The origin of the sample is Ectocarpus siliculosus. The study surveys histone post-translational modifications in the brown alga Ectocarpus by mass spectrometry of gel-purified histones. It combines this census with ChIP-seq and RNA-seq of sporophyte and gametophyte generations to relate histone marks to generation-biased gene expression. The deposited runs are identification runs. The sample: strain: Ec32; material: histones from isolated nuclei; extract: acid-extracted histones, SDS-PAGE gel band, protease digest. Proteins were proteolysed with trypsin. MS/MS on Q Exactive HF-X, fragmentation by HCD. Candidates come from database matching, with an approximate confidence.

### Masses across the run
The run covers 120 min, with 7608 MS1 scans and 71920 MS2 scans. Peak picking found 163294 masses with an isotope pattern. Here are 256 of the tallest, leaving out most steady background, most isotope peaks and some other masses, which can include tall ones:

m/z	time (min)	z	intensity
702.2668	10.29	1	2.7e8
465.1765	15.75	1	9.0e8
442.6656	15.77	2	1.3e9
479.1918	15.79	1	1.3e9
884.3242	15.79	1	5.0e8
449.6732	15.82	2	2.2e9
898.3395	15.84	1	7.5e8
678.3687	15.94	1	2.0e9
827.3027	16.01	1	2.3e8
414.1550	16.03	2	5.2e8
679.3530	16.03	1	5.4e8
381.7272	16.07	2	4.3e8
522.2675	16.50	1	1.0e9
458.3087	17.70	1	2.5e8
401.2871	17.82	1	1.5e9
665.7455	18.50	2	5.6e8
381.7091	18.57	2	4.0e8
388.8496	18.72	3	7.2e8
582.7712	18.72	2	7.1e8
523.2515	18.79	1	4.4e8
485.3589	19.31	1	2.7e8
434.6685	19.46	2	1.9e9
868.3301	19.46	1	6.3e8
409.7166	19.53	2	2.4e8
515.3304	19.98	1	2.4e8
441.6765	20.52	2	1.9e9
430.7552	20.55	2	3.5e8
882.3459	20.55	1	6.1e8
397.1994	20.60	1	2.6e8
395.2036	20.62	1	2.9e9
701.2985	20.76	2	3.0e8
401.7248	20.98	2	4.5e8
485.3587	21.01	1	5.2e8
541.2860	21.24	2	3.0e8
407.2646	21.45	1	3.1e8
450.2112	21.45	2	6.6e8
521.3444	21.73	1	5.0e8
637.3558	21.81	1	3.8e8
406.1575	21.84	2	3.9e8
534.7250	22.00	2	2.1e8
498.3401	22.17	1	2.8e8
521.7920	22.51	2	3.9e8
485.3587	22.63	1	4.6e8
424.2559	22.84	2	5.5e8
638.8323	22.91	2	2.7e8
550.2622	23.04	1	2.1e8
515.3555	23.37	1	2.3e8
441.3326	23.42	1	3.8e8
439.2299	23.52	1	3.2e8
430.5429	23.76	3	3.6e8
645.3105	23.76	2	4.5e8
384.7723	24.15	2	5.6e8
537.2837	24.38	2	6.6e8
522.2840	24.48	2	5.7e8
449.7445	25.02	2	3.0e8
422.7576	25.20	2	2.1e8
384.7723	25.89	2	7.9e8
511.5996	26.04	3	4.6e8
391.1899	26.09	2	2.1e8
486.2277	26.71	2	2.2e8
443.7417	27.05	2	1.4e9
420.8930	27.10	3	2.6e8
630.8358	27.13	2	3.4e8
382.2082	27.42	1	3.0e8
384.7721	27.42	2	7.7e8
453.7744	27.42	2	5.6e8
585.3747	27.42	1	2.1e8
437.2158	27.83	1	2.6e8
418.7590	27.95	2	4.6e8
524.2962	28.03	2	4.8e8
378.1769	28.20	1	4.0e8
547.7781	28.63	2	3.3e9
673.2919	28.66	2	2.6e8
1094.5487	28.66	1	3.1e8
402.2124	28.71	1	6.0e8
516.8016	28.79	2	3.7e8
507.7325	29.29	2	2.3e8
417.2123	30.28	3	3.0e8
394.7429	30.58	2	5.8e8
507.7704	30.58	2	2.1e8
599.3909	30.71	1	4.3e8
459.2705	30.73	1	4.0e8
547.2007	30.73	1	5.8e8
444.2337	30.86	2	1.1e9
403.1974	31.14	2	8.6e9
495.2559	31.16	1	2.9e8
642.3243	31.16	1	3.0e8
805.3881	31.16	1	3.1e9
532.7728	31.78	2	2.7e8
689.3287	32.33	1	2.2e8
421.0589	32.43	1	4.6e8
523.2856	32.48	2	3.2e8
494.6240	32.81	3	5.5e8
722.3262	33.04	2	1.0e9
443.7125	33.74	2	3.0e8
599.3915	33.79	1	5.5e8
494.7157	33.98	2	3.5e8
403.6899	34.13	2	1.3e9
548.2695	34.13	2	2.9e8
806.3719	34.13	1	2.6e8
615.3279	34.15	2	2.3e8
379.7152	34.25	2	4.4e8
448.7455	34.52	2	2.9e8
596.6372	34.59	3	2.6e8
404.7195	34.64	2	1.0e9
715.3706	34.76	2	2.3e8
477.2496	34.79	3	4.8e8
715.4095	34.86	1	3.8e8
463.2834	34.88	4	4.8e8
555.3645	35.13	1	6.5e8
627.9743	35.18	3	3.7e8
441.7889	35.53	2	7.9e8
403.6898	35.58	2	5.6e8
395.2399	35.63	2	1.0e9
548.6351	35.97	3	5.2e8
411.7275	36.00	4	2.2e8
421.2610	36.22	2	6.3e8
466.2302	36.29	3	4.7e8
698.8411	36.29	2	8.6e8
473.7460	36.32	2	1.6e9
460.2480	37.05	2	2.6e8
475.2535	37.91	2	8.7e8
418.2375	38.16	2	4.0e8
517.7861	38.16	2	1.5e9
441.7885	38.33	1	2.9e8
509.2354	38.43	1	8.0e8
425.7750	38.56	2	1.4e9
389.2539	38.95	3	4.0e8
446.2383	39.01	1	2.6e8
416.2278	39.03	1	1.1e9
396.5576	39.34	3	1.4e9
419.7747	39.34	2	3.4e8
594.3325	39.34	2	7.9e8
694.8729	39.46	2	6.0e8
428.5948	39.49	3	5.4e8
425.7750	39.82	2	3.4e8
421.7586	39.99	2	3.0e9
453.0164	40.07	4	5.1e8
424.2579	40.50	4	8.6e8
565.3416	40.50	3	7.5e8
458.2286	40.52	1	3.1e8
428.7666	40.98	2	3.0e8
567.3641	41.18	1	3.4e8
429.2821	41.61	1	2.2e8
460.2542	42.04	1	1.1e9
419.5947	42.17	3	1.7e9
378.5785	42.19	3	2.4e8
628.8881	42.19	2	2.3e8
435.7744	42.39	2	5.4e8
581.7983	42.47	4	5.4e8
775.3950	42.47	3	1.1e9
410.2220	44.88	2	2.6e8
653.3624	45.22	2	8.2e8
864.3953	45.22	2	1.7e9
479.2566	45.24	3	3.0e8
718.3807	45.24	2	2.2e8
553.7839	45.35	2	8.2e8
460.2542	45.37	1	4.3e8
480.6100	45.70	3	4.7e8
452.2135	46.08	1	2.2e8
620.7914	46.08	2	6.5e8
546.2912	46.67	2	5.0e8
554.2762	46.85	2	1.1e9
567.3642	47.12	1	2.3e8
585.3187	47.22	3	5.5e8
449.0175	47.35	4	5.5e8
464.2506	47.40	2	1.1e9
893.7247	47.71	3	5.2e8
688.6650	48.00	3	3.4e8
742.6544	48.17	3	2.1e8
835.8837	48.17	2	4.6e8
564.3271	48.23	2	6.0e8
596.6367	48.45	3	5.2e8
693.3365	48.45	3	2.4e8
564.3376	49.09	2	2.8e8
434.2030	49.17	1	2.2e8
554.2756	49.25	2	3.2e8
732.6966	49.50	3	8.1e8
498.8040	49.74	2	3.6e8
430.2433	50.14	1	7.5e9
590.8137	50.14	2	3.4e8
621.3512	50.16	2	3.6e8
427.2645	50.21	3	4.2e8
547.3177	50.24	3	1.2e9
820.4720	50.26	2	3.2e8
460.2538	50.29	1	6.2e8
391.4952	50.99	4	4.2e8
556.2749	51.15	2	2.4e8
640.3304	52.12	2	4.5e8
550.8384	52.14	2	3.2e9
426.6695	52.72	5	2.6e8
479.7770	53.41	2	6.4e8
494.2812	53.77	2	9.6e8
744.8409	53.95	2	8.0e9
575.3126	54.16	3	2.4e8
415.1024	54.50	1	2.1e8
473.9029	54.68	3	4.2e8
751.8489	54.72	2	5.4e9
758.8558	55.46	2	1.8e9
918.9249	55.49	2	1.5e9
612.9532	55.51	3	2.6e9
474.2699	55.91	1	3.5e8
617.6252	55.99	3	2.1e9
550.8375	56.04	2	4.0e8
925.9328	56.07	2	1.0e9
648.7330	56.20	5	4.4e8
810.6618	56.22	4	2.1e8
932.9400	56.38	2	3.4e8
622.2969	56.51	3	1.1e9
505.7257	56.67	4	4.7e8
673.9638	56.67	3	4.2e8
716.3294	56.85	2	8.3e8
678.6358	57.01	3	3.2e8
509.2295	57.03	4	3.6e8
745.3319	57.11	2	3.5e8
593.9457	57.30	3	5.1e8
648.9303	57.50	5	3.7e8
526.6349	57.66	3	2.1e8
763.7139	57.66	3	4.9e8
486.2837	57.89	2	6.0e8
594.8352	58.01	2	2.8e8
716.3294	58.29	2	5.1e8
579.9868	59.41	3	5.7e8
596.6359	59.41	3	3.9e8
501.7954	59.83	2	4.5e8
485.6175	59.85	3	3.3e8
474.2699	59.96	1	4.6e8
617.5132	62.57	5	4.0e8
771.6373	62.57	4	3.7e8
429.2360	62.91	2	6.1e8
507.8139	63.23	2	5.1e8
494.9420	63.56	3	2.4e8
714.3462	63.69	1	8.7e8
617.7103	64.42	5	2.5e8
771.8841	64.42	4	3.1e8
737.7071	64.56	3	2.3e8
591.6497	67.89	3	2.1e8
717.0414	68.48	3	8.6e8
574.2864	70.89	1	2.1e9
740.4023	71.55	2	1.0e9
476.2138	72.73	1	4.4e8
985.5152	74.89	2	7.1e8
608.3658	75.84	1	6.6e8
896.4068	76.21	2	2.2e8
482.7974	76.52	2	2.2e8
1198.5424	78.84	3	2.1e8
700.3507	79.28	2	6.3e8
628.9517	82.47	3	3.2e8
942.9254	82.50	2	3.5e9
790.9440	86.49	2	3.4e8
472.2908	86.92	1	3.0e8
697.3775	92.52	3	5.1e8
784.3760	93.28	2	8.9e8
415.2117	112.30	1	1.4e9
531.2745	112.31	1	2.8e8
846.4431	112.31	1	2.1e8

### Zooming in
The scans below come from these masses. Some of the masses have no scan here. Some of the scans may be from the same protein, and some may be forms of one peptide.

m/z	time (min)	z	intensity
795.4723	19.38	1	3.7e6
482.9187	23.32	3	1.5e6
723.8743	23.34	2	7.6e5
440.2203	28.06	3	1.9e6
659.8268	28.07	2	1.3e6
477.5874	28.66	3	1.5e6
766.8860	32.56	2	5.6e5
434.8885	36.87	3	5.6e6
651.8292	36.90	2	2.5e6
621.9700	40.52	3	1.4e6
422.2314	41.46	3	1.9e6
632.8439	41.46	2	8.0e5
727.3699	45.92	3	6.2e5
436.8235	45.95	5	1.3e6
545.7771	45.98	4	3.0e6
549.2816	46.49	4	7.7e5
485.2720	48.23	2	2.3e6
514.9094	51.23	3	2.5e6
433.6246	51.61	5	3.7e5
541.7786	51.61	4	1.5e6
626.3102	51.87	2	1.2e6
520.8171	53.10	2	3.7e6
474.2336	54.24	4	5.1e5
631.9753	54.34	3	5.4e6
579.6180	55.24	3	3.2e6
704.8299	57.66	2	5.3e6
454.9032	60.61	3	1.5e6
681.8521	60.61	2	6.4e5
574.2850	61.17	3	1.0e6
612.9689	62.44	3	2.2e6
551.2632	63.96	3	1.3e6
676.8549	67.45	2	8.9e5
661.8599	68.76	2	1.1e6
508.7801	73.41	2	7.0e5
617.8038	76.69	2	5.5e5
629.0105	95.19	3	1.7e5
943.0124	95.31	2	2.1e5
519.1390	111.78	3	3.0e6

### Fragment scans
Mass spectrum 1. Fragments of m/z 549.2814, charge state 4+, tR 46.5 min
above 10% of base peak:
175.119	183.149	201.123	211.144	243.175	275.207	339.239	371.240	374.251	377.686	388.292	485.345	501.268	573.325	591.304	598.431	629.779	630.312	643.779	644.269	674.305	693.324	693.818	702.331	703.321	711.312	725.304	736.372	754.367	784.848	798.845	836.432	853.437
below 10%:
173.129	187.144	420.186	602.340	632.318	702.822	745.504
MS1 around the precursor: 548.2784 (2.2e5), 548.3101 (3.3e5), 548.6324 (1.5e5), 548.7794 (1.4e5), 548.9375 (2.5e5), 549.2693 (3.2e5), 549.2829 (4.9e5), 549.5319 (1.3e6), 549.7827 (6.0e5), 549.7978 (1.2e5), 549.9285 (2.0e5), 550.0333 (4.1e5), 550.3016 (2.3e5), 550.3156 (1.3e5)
Peak identities:
275.207 y2 +KK
388.292 y3 +I
485.345 y4 +P
243.175 y4^2
598.431 y5 +L
745.504 y6 +F
201.123 b2 +LS
674.305 b6
643.779 b10^2
725.304 b11^2 +Y
798.845 b12^2 +F
173.129 a2
339.239 internal PIK
Interpretation: LSSRDDK(+14.02)M(+15.99)C(+57.02)YYFLPIKK (very likely, 85%); LSSR(+14.02)DDKM(+15.99)C(+57.02)YYFLPIKK (long shot, 10%)

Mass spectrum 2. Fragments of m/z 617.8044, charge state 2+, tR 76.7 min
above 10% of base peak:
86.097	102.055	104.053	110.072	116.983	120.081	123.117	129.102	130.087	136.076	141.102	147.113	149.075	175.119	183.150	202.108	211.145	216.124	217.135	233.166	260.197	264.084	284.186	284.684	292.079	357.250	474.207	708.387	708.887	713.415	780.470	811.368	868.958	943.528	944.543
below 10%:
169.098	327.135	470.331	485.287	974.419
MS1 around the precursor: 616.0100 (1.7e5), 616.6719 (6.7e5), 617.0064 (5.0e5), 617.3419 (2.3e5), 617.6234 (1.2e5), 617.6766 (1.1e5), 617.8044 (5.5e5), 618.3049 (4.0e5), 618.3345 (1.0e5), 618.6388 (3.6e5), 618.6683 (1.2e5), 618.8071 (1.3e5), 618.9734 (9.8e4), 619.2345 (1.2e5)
Peak identities:
147.113 y1 +K
260.197 y2 +I
357.250 y3 +P
470.331 y4 +L
780.470 y6 +YF
943.528 y7 +Y
292.079 b2 +MC(+57.02)
129.102 y1-H2O
130.087 y1-NH3
264.084 a2
183.150 internal LP-CO
211.145 internal LP
327.135 internal YY
86.097 imm(L/I)
104.053 imm(M)
120.081 imm(F)
136.076 imm(Y)
Interpretation: MC(+57.02)YYFLPIK (near certain, 99%)

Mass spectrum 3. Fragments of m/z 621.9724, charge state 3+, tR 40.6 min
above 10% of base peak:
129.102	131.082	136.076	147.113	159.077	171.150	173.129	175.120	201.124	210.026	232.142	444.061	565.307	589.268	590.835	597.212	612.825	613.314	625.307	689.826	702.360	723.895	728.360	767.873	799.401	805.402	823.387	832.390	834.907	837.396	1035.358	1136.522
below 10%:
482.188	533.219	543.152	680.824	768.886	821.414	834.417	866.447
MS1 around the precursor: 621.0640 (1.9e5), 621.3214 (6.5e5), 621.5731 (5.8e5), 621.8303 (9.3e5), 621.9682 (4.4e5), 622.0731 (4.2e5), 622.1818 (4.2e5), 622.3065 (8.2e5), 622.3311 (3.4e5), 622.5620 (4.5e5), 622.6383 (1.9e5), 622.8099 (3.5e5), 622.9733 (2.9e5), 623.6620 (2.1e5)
Peak identities:
147.113 y1 +K
821.414 y7
1136.522 y10 +EAD
625.307 y11^2 +L
689.826 y12^2 +E
767.873 y14^2 +GV
832.390 y15^2 +E
201.124 b2 +SL
129.102 y1-H2O
680.824 y12-H2O^2
823.387 y15-H2O^2
173.129 a2
Interpretation: SLEGVELEADERSQSSK (very likely, 90%)

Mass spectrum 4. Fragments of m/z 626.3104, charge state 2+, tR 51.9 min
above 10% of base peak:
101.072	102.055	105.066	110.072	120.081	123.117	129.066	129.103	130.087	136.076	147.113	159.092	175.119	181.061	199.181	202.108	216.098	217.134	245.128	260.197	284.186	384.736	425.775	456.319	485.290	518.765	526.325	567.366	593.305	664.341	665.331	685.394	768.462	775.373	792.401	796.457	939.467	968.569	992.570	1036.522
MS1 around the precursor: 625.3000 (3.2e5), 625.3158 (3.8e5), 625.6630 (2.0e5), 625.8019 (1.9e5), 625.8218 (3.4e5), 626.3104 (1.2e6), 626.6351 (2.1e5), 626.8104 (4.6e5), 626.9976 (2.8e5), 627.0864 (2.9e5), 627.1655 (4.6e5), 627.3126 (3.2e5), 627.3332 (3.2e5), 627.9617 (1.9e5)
Peak identities:
175.119 y1 +R
593.305 y5
664.341 y6 +A
792.401 y7 +Q
939.467 y8 +F
1036.522 y9 +P
518.765 y9^2
216.098 b2 +SQ
775.373 y7-NH3
101.072 imm(Q)
102.055 imm(E)
120.081 imm(F)
Interpretation: SQPFQAFAAER (near certain, 99%)

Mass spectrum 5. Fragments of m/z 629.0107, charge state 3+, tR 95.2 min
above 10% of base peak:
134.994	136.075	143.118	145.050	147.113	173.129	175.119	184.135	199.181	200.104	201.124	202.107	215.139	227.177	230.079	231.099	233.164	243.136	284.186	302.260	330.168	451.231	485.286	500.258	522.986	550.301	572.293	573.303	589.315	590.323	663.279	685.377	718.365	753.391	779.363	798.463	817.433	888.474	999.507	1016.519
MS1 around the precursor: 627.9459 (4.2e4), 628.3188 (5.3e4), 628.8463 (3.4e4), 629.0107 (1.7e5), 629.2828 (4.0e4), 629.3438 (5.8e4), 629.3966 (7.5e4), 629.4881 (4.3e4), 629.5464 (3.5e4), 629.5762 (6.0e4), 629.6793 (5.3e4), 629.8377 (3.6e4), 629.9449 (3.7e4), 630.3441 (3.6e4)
Peak identities:
147.113 y1 +K
589.315 y5
718.365 y6 +E
817.433 y7 +V
888.474 y8 +A
1016.519 y9 +Q
243.136 b2 +IE
572.293 b5 +TEV
685.377 b6 +L
798.463 b7 +L
999.507 y9-NH3
500.258 y9-NH3^2
215.139 a2
330.168 internal TEV
Interpretation: IETEVLLAQAVEAELEK (near certain, 99%)

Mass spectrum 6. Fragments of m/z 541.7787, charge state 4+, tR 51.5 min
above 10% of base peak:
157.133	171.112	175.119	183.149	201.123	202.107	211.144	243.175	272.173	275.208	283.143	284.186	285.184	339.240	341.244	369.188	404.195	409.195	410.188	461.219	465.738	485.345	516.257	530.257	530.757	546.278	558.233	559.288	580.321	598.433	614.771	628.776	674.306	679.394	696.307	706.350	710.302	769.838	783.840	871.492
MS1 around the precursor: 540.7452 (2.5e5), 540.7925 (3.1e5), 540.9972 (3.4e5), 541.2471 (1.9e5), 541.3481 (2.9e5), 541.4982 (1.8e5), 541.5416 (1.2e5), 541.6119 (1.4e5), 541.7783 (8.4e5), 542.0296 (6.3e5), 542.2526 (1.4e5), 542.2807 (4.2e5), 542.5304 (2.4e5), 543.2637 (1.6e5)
Relative to scan 1, the neutral mass is about 30.01 Da lighter. Recurring here: that scan's b2, b6, y2, y4, y4^2 and y5. Moved by the same mass, divided by the ion's charge: scan 1's b10^2 to 628.776, b11^2 to 710.302, b12^2 to 783.840.
Peak identities:
275.208 y2 +KK
485.345 y4 +PI
243.175 y4^2
598.433 y5 +L
201.123 b2 +LS
559.288 b5 +SRD
674.306 b6 +D
628.776 b10^2
710.302 b11^2 +Y
783.840 b12^2 +F
339.240 internal PIK
Interpretation: LSSRDDKMC(+57.02)YYFLPIKK (near certain, 99%)

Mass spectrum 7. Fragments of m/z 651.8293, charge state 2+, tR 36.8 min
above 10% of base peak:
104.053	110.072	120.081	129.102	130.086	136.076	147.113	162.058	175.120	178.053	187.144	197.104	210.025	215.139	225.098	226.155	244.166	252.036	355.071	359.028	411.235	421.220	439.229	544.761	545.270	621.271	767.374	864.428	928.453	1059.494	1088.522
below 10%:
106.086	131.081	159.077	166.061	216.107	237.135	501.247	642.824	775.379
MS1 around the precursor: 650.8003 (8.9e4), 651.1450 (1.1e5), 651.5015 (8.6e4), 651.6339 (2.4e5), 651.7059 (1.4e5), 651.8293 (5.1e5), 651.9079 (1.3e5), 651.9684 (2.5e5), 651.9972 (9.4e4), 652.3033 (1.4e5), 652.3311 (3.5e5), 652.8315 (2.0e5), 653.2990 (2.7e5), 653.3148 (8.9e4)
Peak identities:
147.113 y1 +K
244.166 y2 +P
767.374 y7
864.428 y8 +P
501.247 y9^2 +H
1088.522 y10 +S
544.761 y10^2
215.139 b2 +TI
439.229 b4 +SH
928.453 b9
1059.494 b10 +M
129.102 y1-H2O
130.086 y1-NH3
226.155 y2-H2O
421.220 b4-H2O
187.144 a2
411.235 a4
642.824 prec-H2O^2
131.081 internal TG-CO
159.077 internal TG
197.104 internal SH-CO
225.098 internal SH
621.271 internal PFSTGM
104.053 imm(M)
110.072 imm(H)
120.081 imm(F)
Interpretation: TISHPFSTGMPK (near certain, 99%)

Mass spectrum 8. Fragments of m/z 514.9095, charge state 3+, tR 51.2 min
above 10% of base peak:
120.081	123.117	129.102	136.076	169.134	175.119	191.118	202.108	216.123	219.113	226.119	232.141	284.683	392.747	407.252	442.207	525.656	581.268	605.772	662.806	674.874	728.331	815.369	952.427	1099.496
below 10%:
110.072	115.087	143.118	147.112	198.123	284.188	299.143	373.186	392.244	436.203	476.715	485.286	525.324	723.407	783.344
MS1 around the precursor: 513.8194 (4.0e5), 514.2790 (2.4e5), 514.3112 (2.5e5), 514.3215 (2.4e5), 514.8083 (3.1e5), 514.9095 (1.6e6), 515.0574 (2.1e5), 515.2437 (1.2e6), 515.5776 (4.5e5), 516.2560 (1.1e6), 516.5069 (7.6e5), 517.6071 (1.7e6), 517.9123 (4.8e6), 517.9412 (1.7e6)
Peak identities:
175.119 y1 +R
232.141 y2 +G
581.268 y5 +GYE
728.331 y6 +F
952.427 y8 +HS
476.715 y8^2
1099.496 y9 +F
662.806 y11^2 +PQ
442.207 y11^3
219.113 b2 +FA
605.772 y10-NH3^2
191.118 a2
198.123 internal PQ-CO
226.119 internal PQ
373.186 internal PQF
110.072 imm(H)
120.081 imm(F)
136.076 imm(Y)
Interpretation: FAPQFHSFGYEGR (near certain, 99%)

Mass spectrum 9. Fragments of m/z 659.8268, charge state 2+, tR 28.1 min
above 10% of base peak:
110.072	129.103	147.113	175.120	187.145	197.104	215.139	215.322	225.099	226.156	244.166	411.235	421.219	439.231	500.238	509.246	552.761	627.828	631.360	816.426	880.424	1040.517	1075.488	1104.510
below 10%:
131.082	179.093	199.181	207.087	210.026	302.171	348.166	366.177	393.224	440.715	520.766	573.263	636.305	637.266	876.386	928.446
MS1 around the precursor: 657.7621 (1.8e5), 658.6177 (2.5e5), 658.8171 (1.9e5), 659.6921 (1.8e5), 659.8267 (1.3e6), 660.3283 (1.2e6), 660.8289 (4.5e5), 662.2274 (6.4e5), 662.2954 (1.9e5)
Compared with scan 7, this peptide measures about 16.00 Da heavier. The peaks in common include that scan's b2, b4, b9, y1 and y2. Moved by the same mass, divided by the ion's charge: that scan's b10 to 1075.488, y8 to 880.424, y9^2 to 509.246, y10 to 1104.510, y10^2 to 552.761.
Peak identities:
147.113 y1 +K
244.166 y2 +P
636.305 y6
880.424 y8 +PF
440.715 y8^2
509.246 y9^2 +H
1104.510 y10 +S
552.761 y10^2
215.139 b2 +TI
302.171 b3 +S
439.231 b4 +H
928.446 b9
1075.488 b10 +M(+15.99)
129.103 y1-H2O
226.156 y2-H2O
816.426 y8-CH4SO
500.238 y9-H2O^2
1040.517 y10-CH4SO
520.766 y10-CH4SO^2
421.219 b4-H2O
187.145 a2
411.235 a4
627.828 prec-CH4SO^2
197.104 internal SH-CO
207.087 internal SH-H2O
225.099 internal SH
637.266 internal PFSTGM(+15.99)
110.072 imm(H)
Interpretation: TISHPFSTGM(+15.99)PK (near certain, 99%)

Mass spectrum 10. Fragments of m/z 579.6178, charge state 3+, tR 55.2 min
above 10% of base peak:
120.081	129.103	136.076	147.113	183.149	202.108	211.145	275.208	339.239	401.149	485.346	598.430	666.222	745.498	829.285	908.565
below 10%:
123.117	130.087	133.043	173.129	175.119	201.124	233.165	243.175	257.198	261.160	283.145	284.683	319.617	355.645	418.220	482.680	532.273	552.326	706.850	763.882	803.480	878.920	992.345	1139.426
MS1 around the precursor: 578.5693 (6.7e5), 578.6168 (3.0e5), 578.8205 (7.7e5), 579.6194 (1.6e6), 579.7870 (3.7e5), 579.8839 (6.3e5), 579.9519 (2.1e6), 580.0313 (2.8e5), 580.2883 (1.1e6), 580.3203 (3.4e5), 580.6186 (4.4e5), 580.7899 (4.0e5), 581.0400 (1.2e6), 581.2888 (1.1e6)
Relative to scan 6, this peptide measures about 427.25 Da lighter. Shared peaks include scan 6's y2, y4, y4^2 and y5.
Peak identities:
147.113 y1 +K
275.208 y2 +K
485.346 y4 +PI
243.175 y4^2
598.430 y5 +L
745.498 y6 +F
908.565 y7 +Y
666.222 b5
829.285 b6 +Y
992.345 b7 +Y
1139.426 b8 +F
129.103 y1-H2O
130.087 y1-NH3
257.198 y2-H2O
183.149 internal LP-CO
211.145 internal LP
233.165 internal FL-CO
261.160 internal FL
339.239 internal PIK
120.081 imm(F)
133.043 imm(C(cam))
136.076 imm(Y)
Interpretation: DDKM(+15.99)C(+57.02)YYFLPIKK (near certain, 99%)

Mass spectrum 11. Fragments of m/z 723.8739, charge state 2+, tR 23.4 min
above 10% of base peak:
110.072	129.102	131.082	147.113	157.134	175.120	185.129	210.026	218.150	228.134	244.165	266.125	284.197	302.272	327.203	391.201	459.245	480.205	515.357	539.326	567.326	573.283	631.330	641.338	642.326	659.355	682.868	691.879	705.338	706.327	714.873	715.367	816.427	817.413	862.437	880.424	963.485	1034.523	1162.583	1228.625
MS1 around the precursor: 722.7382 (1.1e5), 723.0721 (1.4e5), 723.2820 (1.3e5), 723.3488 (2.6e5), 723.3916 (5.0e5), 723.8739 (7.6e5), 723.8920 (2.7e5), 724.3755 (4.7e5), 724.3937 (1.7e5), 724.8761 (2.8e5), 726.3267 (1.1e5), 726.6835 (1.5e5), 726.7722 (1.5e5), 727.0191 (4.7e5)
Compared with scan 9, the neutral mass is about 128.09 Da heavier. The peaks in common include that scan's y1, y2 and y8. Moved by the same mass: that scan's b4 to 567.326 (b5 here).
Peak identities:
147.113 y1 +K
244.165 y2 +P
391.201 y3 +M(+15.99)
880.424 y8
567.326 b5
129.102 y1-H2O
327.203 y3-CH4SO
816.427 y8-CH4SO
539.326 a5
691.879 prec-CH4SO^2
714.873 prec-H2O^2
715.367 prec-NH3^2
110.072 imm(H)
Interpretation: KTISHPFSTGM(+15.99)PK (very likely, 90%)

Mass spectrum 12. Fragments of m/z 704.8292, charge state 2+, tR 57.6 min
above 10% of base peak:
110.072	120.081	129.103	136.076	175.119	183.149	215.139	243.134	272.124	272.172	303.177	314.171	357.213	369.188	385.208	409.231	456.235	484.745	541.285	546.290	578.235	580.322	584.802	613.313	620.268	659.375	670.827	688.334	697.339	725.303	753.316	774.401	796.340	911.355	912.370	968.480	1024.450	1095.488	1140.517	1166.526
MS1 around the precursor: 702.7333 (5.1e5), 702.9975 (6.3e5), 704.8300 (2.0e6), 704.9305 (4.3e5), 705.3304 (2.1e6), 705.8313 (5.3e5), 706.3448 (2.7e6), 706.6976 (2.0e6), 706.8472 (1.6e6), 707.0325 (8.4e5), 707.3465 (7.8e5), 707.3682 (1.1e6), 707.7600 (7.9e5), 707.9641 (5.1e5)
Peak identities:
175.119 y1 +R
303.177 y2 +Q
578.235 y4 +C(+57.02)D
725.303 y5 +F
796.340 y6 +A
1024.450 y8 +ID
1095.488 y9 +A
1166.526 y10 +A
243.134 b2 +IE
314.171 b3 +A
385.208 b4 +A
613.313 b6 +ID
215.139 a2
357.213 a4
272.124 internal EAA
120.081 imm(F)
Interpretation: IEAAIDAFC(+57.02)DQR (near certain, 99%)

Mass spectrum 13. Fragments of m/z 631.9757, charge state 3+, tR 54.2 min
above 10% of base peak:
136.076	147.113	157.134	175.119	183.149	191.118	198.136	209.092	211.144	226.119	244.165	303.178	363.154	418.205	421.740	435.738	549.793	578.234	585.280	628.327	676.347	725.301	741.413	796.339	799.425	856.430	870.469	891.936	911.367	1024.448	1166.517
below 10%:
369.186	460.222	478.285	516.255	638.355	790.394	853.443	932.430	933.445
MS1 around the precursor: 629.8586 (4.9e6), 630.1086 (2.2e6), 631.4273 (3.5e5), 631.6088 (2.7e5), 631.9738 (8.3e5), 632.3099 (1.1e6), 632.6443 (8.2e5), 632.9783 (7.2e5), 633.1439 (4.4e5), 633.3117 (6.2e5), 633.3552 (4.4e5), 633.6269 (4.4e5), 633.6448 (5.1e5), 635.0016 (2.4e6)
Compared with scan 12, this peptide measures about 485.26 Da heavier. Recurring here: that scan's y1, y2, y4, y5, y6, y8 and y10. Shifted by that mass: that scan's b3 to 799.425 (b7 here), b4 to 870.469 (b8 here).
Peak identities:
175.119 y1 +R
303.178 y2 +Q
418.205 y3 +D
578.234 y4 +C(+57.02)
725.301 y5 +F
363.154 y5^2
796.339 y6 +A
911.367 y7 +D
1024.448 y8 +I
1166.517 y10 +AA
799.425 b7
870.469 b8 +A
435.738 b8^2
549.793 b10^2 +ID
226.119 b2-NH3
853.443 b8-NH3
Interpretation: NKDKIEAAIDAFC(+57.02)DQR (near certain, 99%)

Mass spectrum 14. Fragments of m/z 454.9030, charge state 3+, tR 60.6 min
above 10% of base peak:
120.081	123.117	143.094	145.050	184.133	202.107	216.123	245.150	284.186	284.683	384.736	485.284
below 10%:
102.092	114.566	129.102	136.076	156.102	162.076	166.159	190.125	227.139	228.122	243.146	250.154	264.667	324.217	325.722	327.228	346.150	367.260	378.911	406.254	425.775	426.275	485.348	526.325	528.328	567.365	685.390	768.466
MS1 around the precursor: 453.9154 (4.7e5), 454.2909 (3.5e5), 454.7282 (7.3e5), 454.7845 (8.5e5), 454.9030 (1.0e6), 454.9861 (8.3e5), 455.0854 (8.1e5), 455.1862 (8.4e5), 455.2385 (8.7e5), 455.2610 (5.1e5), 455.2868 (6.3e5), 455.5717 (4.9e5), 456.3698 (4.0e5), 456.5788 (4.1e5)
Peak identities:
485.348 y4
129.102 y1-H2O
120.081 imm(F)
136.076 imm(Y)
Interpretation: MC(+57.02)YYFLPIKK (toss-up, 45%); none of these (toss-up, 55%)

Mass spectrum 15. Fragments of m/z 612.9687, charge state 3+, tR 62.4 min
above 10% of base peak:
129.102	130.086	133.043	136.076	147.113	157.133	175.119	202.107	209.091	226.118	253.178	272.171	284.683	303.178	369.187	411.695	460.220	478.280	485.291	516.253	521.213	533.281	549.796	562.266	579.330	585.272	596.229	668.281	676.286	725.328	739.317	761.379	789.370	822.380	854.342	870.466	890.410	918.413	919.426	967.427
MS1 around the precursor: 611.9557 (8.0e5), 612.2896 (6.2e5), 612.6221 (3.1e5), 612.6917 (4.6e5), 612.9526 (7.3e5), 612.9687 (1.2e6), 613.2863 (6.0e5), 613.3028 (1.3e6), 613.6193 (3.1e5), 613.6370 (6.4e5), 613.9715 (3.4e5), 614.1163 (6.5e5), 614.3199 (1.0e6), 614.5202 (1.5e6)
Relative to scan 13, this peptide measures about 57.02 Da lighter. Recurring here: scan 13's b8, b10^2, y1 and y2. Moved by the same mass: that scan's y4 to 521.213, y5 to 668.281, y6 to 739.317, y7 to 854.342, y8 to 967.427.
Peak identities:
175.119 y1 +R
303.178 y2 +Q
521.213 y4 +CD
668.281 y5 +F
739.317 y6 +A
854.342 y7 +D
967.427 y8 +I
870.466 b8
549.796 b10^2 +ID
789.370 y14-NH3^2
226.118 b2-NH3
Interpretation: NKDKIEAAIDAFCDQR (very likely, 90%)

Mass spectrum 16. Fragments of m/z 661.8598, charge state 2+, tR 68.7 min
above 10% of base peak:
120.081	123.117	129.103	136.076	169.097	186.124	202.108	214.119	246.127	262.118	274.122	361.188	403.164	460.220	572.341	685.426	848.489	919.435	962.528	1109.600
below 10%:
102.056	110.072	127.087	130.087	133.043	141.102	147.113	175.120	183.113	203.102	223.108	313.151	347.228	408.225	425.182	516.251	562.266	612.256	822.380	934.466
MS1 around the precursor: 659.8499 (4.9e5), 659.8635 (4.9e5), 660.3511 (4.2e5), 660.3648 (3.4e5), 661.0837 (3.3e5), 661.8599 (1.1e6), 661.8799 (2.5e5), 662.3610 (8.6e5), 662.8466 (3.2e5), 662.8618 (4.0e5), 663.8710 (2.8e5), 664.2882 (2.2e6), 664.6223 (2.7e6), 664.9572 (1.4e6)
Peak identities:
147.113 y1 +K
347.228 y3 +SI
572.341 y5 +PQ
685.426 y6 +L
848.489 y7 +Y
962.528 y8 +N
1109.600 y9 +F
214.119 b2 +NV
361.188 b3 +F
129.103 y1-H2O
130.087 y1-NH3
186.124 a2
262.118 internal FN
313.151 internal PQS
425.182 internal FNY
120.081 imm(F)
136.076 imm(Y)
Interpretation: NVFNYLPQSIK (near certain, 99%)

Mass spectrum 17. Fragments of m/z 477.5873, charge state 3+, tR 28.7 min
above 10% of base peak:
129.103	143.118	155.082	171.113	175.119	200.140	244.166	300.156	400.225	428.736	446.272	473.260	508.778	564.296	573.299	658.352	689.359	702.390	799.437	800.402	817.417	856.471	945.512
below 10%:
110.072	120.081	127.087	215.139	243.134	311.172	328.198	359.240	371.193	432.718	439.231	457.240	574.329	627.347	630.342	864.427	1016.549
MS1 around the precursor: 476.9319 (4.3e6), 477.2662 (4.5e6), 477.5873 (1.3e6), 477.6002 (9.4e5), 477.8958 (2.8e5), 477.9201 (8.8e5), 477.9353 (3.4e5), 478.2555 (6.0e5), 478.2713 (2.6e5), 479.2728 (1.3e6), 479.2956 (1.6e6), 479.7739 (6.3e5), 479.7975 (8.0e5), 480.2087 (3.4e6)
Peak identities:
244.166 y2 +PK
864.427 y8
432.718 y8^2
129.103 y1-H2O
110.072 imm(H)
120.081 imm(F)
Interpretation: KTISHPFSTGMPK (toss-up, 60%); none of these (toss-up, 40%)

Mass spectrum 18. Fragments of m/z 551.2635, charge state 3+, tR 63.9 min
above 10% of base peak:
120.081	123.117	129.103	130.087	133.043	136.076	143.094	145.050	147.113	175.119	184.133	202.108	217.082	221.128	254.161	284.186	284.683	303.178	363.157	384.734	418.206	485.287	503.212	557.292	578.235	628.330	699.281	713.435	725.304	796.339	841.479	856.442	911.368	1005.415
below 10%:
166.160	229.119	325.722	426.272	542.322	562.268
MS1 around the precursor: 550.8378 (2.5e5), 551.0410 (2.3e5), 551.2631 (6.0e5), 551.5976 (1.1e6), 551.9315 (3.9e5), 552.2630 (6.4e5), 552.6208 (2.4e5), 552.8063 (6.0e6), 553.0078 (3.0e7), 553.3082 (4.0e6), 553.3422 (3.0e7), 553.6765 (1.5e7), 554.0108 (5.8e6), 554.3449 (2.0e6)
Relative to scan 13, this peptide measures about 242.14 Da lighter. The peaks in common include scan 13's y1, y2, y3, y4, y5, y5^2, y6 and y7. Moved by the same mass: that scan's b7 to 557.292 (b5 here), b8 to 628.330 (b6 here).
Peak identities:
175.119 y1 +R
303.178 y2 +Q
418.206 y3 +D
578.235 y4 +C(+57.02)
725.304 y5 +F
363.157 y5^2
796.339 y6 +A
911.368 y7 +D
557.292 b5
628.330 b6 +A
856.442 b8 +ID
229.119 internal ID
120.081 imm(F)
133.043 imm(C(cam))
Interpretation: DKIEAAIDAFC(+57.02)DQR (near certain, 98%)

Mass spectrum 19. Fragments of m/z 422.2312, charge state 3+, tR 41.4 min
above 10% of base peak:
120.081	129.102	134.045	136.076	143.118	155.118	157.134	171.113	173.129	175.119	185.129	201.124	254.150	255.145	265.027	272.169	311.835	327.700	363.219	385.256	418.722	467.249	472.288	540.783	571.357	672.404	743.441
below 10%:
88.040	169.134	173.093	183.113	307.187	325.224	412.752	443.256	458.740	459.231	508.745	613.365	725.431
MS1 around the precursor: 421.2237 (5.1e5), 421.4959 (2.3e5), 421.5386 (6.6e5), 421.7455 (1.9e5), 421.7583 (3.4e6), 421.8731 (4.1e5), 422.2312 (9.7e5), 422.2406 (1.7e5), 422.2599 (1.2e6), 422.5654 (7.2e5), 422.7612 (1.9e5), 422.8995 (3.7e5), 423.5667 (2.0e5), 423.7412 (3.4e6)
Peak identities:
175.119 y1 +R
272.169 y2 +P
418.722 y7^2
467.249 y8^2 +P
311.835 y8^3
540.783 y9^2 +F
185.129 b2 +AL
255.145 y2-NH3
458.740 y8-NH3^2
157.134 a2
120.081 imm(F)
136.076 imm(Y)
Interpretation: ALFPSTYGRPR (near certain, 99%)
Apparently also in the isolation window: VATVSLPR (2+, m/z 421.76): b2 171.113, y3 385.256, y4 472.288, y5 571.357, y6 672.404, y7 743.441

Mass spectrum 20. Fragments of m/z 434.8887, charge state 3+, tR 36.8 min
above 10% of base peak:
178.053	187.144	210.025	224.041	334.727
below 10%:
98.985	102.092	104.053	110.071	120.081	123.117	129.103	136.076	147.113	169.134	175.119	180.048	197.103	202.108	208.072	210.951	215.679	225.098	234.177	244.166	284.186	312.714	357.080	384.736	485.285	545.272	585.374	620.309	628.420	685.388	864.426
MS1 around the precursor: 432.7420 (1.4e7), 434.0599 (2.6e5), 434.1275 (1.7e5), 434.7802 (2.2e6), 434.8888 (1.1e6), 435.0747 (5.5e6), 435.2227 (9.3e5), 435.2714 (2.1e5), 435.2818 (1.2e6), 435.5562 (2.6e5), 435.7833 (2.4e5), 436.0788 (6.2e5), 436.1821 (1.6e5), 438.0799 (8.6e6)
Same neutral mass as scan 7, at another charge and at about the same time. Shared peaks include that scan's y1, y2 and y8.
Peak identities:
147.113 y1 +K
244.166 y2 +P
620.309 y6
864.426 y8 +PF
129.103 y1-H2O
187.144 a2
104.053 imm(M)
110.071 imm(H)
120.081 imm(F)
Interpretation: TISHPFSTGMPK (very likely, 90%)

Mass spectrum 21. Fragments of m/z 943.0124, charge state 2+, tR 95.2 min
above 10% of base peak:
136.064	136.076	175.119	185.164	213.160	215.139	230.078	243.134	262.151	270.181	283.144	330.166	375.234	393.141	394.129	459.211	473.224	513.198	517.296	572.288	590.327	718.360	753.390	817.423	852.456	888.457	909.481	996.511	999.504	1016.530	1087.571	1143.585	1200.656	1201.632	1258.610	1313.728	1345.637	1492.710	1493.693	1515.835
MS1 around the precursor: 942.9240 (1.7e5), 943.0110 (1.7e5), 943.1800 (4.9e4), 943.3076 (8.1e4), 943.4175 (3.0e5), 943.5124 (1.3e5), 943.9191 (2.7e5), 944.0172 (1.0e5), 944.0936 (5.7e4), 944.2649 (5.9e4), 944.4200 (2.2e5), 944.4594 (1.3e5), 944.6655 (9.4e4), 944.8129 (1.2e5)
Same neutral mass as scan 5, in a different charge state and at about the same time. Recurring here: that scan's b2, b5, y6, y7, y8 and y9.
Peak identities:
718.360 y6
817.423 y7 +V
888.457 y8 +A
1016.530 y9 +Q
1087.571 y10 +A
1200.656 y11 +L
1313.728 y12 +L
243.134 b2 +IE
473.224 b4 +TE
572.288 b5 +V
999.504 y9-NH3
215.139 a2
Interpretation: IETEVLLAQAVEAELEK (near certain, 99%)
Apparently also in the isolation window: NDYFSDFSGVYSQISR (2+, m/z 942.92): y1 175.119, b2 230.078, y2 262.151, y3 375.234, b3 393.141, y5 590.327, y6 753.390, y7 852.456, y8 909.481, y9 996.511, y10 1143.585, y11 1258.610, y12 1345.637, y13 1492.710

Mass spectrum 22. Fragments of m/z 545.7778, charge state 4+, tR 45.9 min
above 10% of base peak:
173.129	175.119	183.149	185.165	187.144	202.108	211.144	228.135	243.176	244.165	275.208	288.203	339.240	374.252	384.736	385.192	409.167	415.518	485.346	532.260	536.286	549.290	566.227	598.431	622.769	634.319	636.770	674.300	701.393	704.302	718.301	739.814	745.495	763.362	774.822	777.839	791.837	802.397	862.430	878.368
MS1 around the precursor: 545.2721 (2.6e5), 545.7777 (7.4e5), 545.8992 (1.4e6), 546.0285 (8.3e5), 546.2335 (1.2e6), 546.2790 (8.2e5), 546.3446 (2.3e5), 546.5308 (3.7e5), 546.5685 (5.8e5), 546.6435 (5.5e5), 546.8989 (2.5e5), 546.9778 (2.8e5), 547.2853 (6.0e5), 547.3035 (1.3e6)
Relative to scan 1, this peptide measures about 14.01 Da lighter. The peaks in common include scan 1's b6, y2, y4, y4^2, y5 and y6. Moved by the same mass, divided by the ion's charge: that scan's b10^2 to 636.770, b11^2 to 718.301, b12^2 to 791.837.
Peak identities:
275.208 y2 +KK
485.346 y4 +PI
243.176 y4^2
598.431 y5 +L
745.495 y6 +F
674.300 b6
802.397 b7 +K
636.770 b10^2 +M(+15.99)C(+57.02)Y
718.301 b11^2 +Y
791.837 b12^2 +F
173.129 a2
339.240 internal PIK
Interpretation: LSSRDDKM(+15.99)C(+57.02)YYFLPIKK (very likely, 90%)

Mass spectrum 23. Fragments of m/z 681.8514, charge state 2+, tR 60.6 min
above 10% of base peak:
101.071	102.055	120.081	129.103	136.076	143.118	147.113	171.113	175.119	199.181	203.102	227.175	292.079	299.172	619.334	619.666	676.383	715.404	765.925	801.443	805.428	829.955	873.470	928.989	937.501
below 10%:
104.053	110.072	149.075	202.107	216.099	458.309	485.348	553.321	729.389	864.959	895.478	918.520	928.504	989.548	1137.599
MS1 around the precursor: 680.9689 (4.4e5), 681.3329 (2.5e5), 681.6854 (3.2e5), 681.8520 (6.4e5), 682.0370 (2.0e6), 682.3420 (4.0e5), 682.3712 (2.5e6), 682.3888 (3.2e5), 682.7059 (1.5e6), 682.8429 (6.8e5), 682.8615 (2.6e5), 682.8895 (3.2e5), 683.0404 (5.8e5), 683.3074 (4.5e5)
Peak identities:
147.113 y1 +K
485.348 y4 +PIK
292.079 b2 +MC(+57.02)
129.103 y1-H2O
104.053 imm(M)
120.081 imm(F)
136.076 imm(Y)
Interpretation: MC(+57.02)YYFLPIKK (toss-up, 45%); none of these (toss-up, 55%)

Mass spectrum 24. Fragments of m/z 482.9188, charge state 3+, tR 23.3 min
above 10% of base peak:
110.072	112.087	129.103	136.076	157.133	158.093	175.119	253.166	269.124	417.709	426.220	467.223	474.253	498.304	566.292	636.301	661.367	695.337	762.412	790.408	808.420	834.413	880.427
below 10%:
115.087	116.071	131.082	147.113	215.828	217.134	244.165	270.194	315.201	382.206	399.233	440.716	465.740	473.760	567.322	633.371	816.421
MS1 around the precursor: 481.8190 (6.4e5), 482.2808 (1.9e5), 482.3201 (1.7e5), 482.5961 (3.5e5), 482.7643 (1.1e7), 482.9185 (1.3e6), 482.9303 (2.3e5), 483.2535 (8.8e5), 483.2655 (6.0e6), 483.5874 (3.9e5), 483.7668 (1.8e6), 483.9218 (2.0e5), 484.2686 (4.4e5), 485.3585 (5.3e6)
The same neutral mass as scan 11, in a different charge state and at about the same time. Shared peaks include that scan's b5, y1, y2 and y8.
Peak identities:
147.113 y1 +K
244.165 y2 +P
636.301 y6
880.427 y8 +PF
440.716 y8^2
567.322 b5
129.103 y1-H2O
816.421 y8-CH4SO
110.072 imm(H)
Interpretation: KTISHPFSTGM(+15.99)PK (very likely, 90%)

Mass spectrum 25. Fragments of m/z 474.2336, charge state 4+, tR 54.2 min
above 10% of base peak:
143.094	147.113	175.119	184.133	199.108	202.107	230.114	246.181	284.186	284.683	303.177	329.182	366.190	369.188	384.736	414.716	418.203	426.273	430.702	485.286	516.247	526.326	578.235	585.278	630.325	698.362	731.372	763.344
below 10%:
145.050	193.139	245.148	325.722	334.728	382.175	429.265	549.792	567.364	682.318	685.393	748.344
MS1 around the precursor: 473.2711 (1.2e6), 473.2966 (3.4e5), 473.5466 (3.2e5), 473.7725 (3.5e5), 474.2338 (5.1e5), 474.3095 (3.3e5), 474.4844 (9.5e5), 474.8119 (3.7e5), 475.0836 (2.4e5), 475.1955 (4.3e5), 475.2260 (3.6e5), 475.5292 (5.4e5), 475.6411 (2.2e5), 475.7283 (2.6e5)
Same neutral mass as scan 13, at another charge and at about the same time. Shared peaks include that scan's b10^2, y1, y2, y3 and y4.
Peak identities:
175.119 y1 +R
303.177 y2 +Q
418.203 y3 +D
578.235 y4 +C(+57.02)
549.792 b10^2
Interpretation: NKDKIEAAIDAFC(+57.02)DQR (very likely, 90%)

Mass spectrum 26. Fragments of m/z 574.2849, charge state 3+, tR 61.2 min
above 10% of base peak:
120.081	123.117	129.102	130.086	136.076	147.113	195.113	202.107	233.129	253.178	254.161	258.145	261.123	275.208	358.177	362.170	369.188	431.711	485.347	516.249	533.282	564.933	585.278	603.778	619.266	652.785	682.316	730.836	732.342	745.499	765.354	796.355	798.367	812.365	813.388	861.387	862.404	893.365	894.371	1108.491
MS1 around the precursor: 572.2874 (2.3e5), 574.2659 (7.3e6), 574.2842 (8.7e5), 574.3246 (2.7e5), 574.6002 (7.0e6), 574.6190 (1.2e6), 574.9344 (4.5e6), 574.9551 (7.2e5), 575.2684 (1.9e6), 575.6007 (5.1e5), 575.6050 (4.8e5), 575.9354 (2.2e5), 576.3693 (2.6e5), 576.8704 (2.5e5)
Relative to scan 10, this peptide measures about 16.00 Da lighter. Recurring here: that scan's y1, y2, y4 and y6.
Peak identities:
147.113 y1 +K
275.208 y2 +K
485.347 y4 +PI
745.499 y6 +FL
129.102 y1-H2O
130.086 y1-NH3
120.081 imm(F)
136.076 imm(Y)
Interpretation: DDKMC(+57.02)YYFLPIKK (very likely, 90%)

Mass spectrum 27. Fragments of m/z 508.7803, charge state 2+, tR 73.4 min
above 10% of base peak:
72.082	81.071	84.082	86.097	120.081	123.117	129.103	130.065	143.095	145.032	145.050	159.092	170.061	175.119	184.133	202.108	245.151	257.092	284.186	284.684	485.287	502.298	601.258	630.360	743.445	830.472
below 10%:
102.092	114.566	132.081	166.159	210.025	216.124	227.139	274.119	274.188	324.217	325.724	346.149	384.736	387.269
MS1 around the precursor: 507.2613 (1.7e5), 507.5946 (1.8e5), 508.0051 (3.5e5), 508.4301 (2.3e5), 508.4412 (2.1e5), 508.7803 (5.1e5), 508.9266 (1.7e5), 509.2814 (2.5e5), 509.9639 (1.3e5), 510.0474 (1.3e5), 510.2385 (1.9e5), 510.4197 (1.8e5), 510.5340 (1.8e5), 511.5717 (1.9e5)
Peak identities:
175.119 y1 +R
274.188 y2 +V
387.269 y3 +I
502.298 y4 +D
630.360 y5 +Q
743.445 y6 +L
830.472 y7 +S
274.119 b2 +WS
72.082 imm(V)
86.097 imm(L/I)
159.092 imm(W)
Interpretation: WSLQDIVR (near certain, 99%)

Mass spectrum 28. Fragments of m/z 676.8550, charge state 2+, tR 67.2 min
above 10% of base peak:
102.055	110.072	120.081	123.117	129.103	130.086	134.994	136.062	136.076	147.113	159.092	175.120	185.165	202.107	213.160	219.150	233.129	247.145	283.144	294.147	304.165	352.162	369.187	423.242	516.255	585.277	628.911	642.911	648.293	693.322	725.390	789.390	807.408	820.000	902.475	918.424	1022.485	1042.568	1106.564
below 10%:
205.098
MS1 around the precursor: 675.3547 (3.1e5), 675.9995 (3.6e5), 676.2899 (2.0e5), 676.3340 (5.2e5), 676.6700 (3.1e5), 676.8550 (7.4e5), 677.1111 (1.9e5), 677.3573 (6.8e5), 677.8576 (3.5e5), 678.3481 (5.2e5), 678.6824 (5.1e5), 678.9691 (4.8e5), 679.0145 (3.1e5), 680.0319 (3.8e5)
Peak identities:
147.113 y1 +K
294.147 y2 +M(+15.99)
789.390 y8
902.475 y9 +L
1106.564 y11 +GF
247.145 b2 +VF
304.165 b3 +G
129.103 y1-H2O
130.086 y1-NH3
725.390 y8-CH4SO
1042.568 y11-CH4SO
219.150 a2
352.162 internal FGF
120.081 imm(F)
Interpretation: VFGFLNGPAGVM(+15.99)K (near certain, 99%)

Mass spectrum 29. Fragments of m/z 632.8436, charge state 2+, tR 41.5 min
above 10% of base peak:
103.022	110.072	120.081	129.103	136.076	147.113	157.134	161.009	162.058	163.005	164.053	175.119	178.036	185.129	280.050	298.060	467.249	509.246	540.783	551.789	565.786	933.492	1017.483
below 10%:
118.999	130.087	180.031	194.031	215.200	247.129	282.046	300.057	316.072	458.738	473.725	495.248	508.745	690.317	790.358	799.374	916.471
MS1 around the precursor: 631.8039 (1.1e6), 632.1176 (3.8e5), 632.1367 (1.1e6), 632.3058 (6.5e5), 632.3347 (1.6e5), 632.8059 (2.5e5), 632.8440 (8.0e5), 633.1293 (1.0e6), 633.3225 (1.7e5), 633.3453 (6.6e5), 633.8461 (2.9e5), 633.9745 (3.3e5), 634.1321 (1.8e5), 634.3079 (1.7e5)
Same neutral mass as scan 19, at another charge and at about the same time. Recurring here: scan 19's b2, y1, y8^2 and y9^2.
Peak identities:
175.119 y1 +R
933.492 y8
467.249 y8^2
540.783 y9^2 +F
185.129 b2 +AL
916.471 y8-NH3
458.738 y8-NH3^2
157.134 a2
120.081 imm(F)
136.076 imm(Y)
Interpretation: ALFPSTYGRPR (very likely, 90%)

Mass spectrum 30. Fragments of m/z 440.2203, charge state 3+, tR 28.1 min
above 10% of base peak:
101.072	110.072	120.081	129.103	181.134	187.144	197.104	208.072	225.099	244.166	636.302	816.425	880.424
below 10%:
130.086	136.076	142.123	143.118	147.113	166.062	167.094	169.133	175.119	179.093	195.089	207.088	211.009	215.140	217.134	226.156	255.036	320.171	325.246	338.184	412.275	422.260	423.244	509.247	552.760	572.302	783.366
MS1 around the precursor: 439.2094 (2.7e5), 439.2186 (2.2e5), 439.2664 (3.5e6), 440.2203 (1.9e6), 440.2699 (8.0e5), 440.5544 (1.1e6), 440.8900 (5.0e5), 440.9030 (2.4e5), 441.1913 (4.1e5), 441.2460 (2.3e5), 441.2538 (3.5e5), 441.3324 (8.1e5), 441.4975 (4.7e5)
Same neutral mass as scan 9, in a different charge state and at about the same time. The peaks in common include that scan's b2, y1, y2, y6, y8, y9^2 and y10^2.
Peak identities:
147.113 y1 +K
244.166 y2 +P
636.302 y6
783.366 y7 +F
880.424 y8 +P
509.247 y9^2 +H
552.760 y10^2 +S
215.140 b2 +TI
129.103 y1-H2O
130.086 y1-NH3
226.156 y2-H2O
572.302 y6-CH4SO
816.425 y8-CH4SO
187.144 a2
197.104 internal SH-CO
207.088 internal SH-H2O
225.099 internal SH
320.171 internal ISH-H2O
338.184 internal ISH
110.072 imm(H)
120.081 imm(F)
Interpretation: TISHPFSTGM(+15.99)PK (near certain, 99%)

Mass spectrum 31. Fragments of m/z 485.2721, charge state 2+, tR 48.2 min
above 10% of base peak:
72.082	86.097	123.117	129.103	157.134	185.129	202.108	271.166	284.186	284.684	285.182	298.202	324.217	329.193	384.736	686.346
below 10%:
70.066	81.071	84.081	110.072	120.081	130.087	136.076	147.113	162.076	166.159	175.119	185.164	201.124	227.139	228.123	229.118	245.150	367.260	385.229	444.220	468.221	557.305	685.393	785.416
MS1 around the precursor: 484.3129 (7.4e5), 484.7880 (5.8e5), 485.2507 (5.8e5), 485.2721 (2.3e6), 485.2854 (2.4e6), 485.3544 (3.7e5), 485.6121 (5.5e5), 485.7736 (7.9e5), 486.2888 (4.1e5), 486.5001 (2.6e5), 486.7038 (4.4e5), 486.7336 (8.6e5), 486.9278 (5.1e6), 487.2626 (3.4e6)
Peak identities:
175.119 y1 +R
329.193 y3 +GP
444.220 y4 +D
557.305 y5 +L
686.346 y6 +E
785.416 y7 +V
185.129 b2 +AL
157.134 a2
70.066 imm(P)
72.082 imm(V)
86.097 imm(L/I)
Interpretation: ALVELDGPR (near certain, 99%)

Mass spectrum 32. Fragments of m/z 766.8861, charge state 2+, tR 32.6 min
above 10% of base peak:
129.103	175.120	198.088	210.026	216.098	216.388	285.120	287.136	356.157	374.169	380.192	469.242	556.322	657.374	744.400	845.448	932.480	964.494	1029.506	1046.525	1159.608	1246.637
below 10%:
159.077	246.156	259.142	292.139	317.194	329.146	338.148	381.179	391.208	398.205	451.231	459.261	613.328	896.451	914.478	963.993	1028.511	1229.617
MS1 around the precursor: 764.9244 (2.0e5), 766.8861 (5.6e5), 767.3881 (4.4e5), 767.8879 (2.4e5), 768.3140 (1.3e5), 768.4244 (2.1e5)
Peak identities:
175.120 y1 +R
246.156 y2 +A
317.194 y3 +A
556.322 y6 +PAA
657.374 y7 +T
744.400 y8 +S
845.448 y9 +T
932.480 y10 +S
1046.525 y11 +N
1159.608 y12 +L
1246.637 y13 +S
216.098 b3 +GSA
287.136 b4 +A
374.169 b5 +S
914.478 y10-H2O
1028.511 y11-H2O
1029.506 y11-NH3
1229.617 y13-NH3
198.088 b3-H2O
356.157 b5-H2O
469.242 b6-H2O
259.142 a4
159.077 internal SA
Interpretation: GSAASLNSTSTPAAAAR (near certain, 99%)

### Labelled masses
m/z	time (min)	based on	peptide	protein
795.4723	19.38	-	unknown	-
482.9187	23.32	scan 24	KTISHPFSTGM(+15.99)PK	Mesencephalic astrocyte-derived neurotrophic factor homolog (D8LUC3)
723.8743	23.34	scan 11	KTISHPFSTGM(+15.99)PK	Mesencephalic astrocyte-derived neurotrophic factor homolog (D8LUC3)
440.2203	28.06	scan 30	TISHPFSTGM(+15.99)PK	Mesencephalic astrocyte-derived neurotrophic factor homolog (D8LUC3)
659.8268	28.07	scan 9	TISHPFSTGM(+15.99)PK	Mesencephalic astrocyte-derived neurotrophic factor homolog (D8LUC3)
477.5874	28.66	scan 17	KTISHPFSTGMPK (uncertain)	Mesencephalic astrocyte-derived neurotrophic factor homolog (D8LUC3), if the peptide is right
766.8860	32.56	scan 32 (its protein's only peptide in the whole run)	GSAASLNSTSTPAAAAR	HSK (rests on one peptide)
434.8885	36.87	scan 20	TISHPFSTGMPK	Mesencephalic astrocyte-derived neurotrophic factor homolog (D8LUC3)
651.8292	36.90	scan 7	TISHPFSTGMPK	Mesencephalic astrocyte-derived neurotrophic factor homolog (D8LUC3)
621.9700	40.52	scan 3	SLEGVELEADERSQSSK	Pyrophosphate--fructose 6-phosphate 1-phosphotransferase (D7FV23)
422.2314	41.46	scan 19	ALFPSTYGRPR	Pyrophosphate--fructose 6-phosphate 1-phosphotransferase (D7FV23)
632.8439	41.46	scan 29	ALFPSTYGRPR	Pyrophosphate--fructose 6-phosphate 1-phosphotransferase (D7FV23)
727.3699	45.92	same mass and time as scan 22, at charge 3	LSSRDDKM(+15.99)C(+57.02)YYFLPIKK	Mesencephalic astrocyte-derived neurotrophic factor homolog (D8LUC3)
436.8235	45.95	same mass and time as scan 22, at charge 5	LSSRDDKM(+15.99)C(+57.02)YYFLPIKK	Mesencephalic astrocyte-derived neurotrophic factor homolog (D8LUC3)
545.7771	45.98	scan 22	LSSRDDKM(+15.99)C(+57.02)YYFLPIKK	Mesencephalic astrocyte-derived neurotrophic factor homolog (D8LUC3)
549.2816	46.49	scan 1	LSSRDDK(+14.02)M(+15.99)C(+57.02)YYFLPIKK (site uncertain)	Mesencephalic astrocyte-derived neurotrophic factor homolog (D8LUC3)
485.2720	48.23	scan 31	ALVELDGPR	Pyrophosphate--fructose 6-phosphate 1-phosphotransferase (D7FV23)
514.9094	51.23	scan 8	FAPQFHSFGYEGR	Pyrophosphate--fructose 6-phosphate 1-phosphotransferase (D7FV23)
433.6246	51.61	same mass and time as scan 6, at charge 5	LSSRDDKMC(+57.02)YYFLPIKK	Mesencephalic astrocyte-derived neurotrophic factor homolog (D8LUC3)
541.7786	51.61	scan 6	LSSRDDKMC(+57.02)YYFLPIKK	Mesencephalic astrocyte-derived neurotrophic factor homolog (D8LUC3)
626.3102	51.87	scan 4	SQPFQAFAAER	Pyrophosphate--fructose 6-phosphate 1-phosphotransferase (D7FV23)
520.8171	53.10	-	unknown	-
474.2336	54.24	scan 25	NKDKIEAAIDAFC(+57.02)DQR	Mesencephalic astrocyte-derived neurotrophic factor homolog (D8LUC3)
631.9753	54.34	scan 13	NKDKIEAAIDAFC(+57.02)DQR	Mesencephalic astrocyte-derived neurotrophic factor homolog (D8LUC3)
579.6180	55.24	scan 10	DDKM(+15.99)C(+57.02)YYFLPIKK	Mesencephalic astrocyte-derived neurotrophic factor homolog (D8LUC3)
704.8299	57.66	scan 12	IEAAIDAFC(+57.02)DQR	Mesencephalic astrocyte-derived neurotrophic factor homolog (D8LUC3)
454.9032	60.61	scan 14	MC(+57.02)YYFLPIKK (only a guess)	Mesencephalic astrocyte-derived neurotrophic factor homolog (D8LUC3), if the peptide is right
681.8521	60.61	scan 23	MC(+57.02)YYFLPIKK (only a guess)	Mesencephalic astrocyte-derived neurotrophic factor homolog (D8LUC3), if the peptide is right
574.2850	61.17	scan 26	DDKMC(+57.02)YYFLPIKK	Mesencephalic astrocyte-derived neurotrophic factor homolog (D8LUC3)
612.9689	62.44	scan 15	NKDKIEAAIDAFCDQR	Mesencephalic astrocyte-derived neurotrophic factor homolog (D8LUC3)
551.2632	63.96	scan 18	DKIEAAIDAFC(+57.02)DQR	Mesencephalic astrocyte-derived neurotrophic factor homolog (D8LUC3)
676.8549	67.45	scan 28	VFGFLNGPAGVM(+15.99)K	Pyrophosphate--fructose 6-phosphate 1-phosphotransferase (D7FV23)
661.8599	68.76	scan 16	NVFNYLPQSIK	Pyrophosphate--fructose 6-phosphate 1-phosphotransferase (D7FV23)
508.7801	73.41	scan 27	WSLQDIVR	Pyrophosphate--fructose 6-phosphate 1-phosphotransferase (D7FV23)
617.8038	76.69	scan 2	MC(+57.02)YYFLPIK	Mesencephalic astrocyte-derived neurotrophic factor homolog (D8LUC3)
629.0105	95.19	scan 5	IETEVLLAQAVEAELEK	Pyrophosphate--fructose 6-phosphate 1-phosphotransferase (D7FV23)
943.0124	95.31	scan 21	IETEVLLAQAVEAELEK	Pyrophosphate--fructose 6-phosphate 1-phosphotransferase (D7FV23)
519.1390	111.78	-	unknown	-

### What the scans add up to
- Scans 1, 2, 6, 7, 9, 10, 11, 12, 13, 15, 18, 20, 22, 24, 25, 26 and 30: 8 peptides of Mesencephalic astrocyte-derived neurotrophic factor homolog (Esi_0099_0090, D8LUC3). These scans cover residues 8-52 of its 122 residues. Scans 14, 17 and 23 may belong here too.
- Scans 3, 4, 5, 8, 16, 19, 21, 27, 28, 29 and 31: 9 peptides of Pyrophosphate--fructose 6-phosphate 1-phosphotransferase (Esi_0286_0022, D7FV23). These scans cover residues 57-67, 117-129, 363-373, 391-407, 418-430, 501-520, 614-630 and 827-834 of its 1147 residues.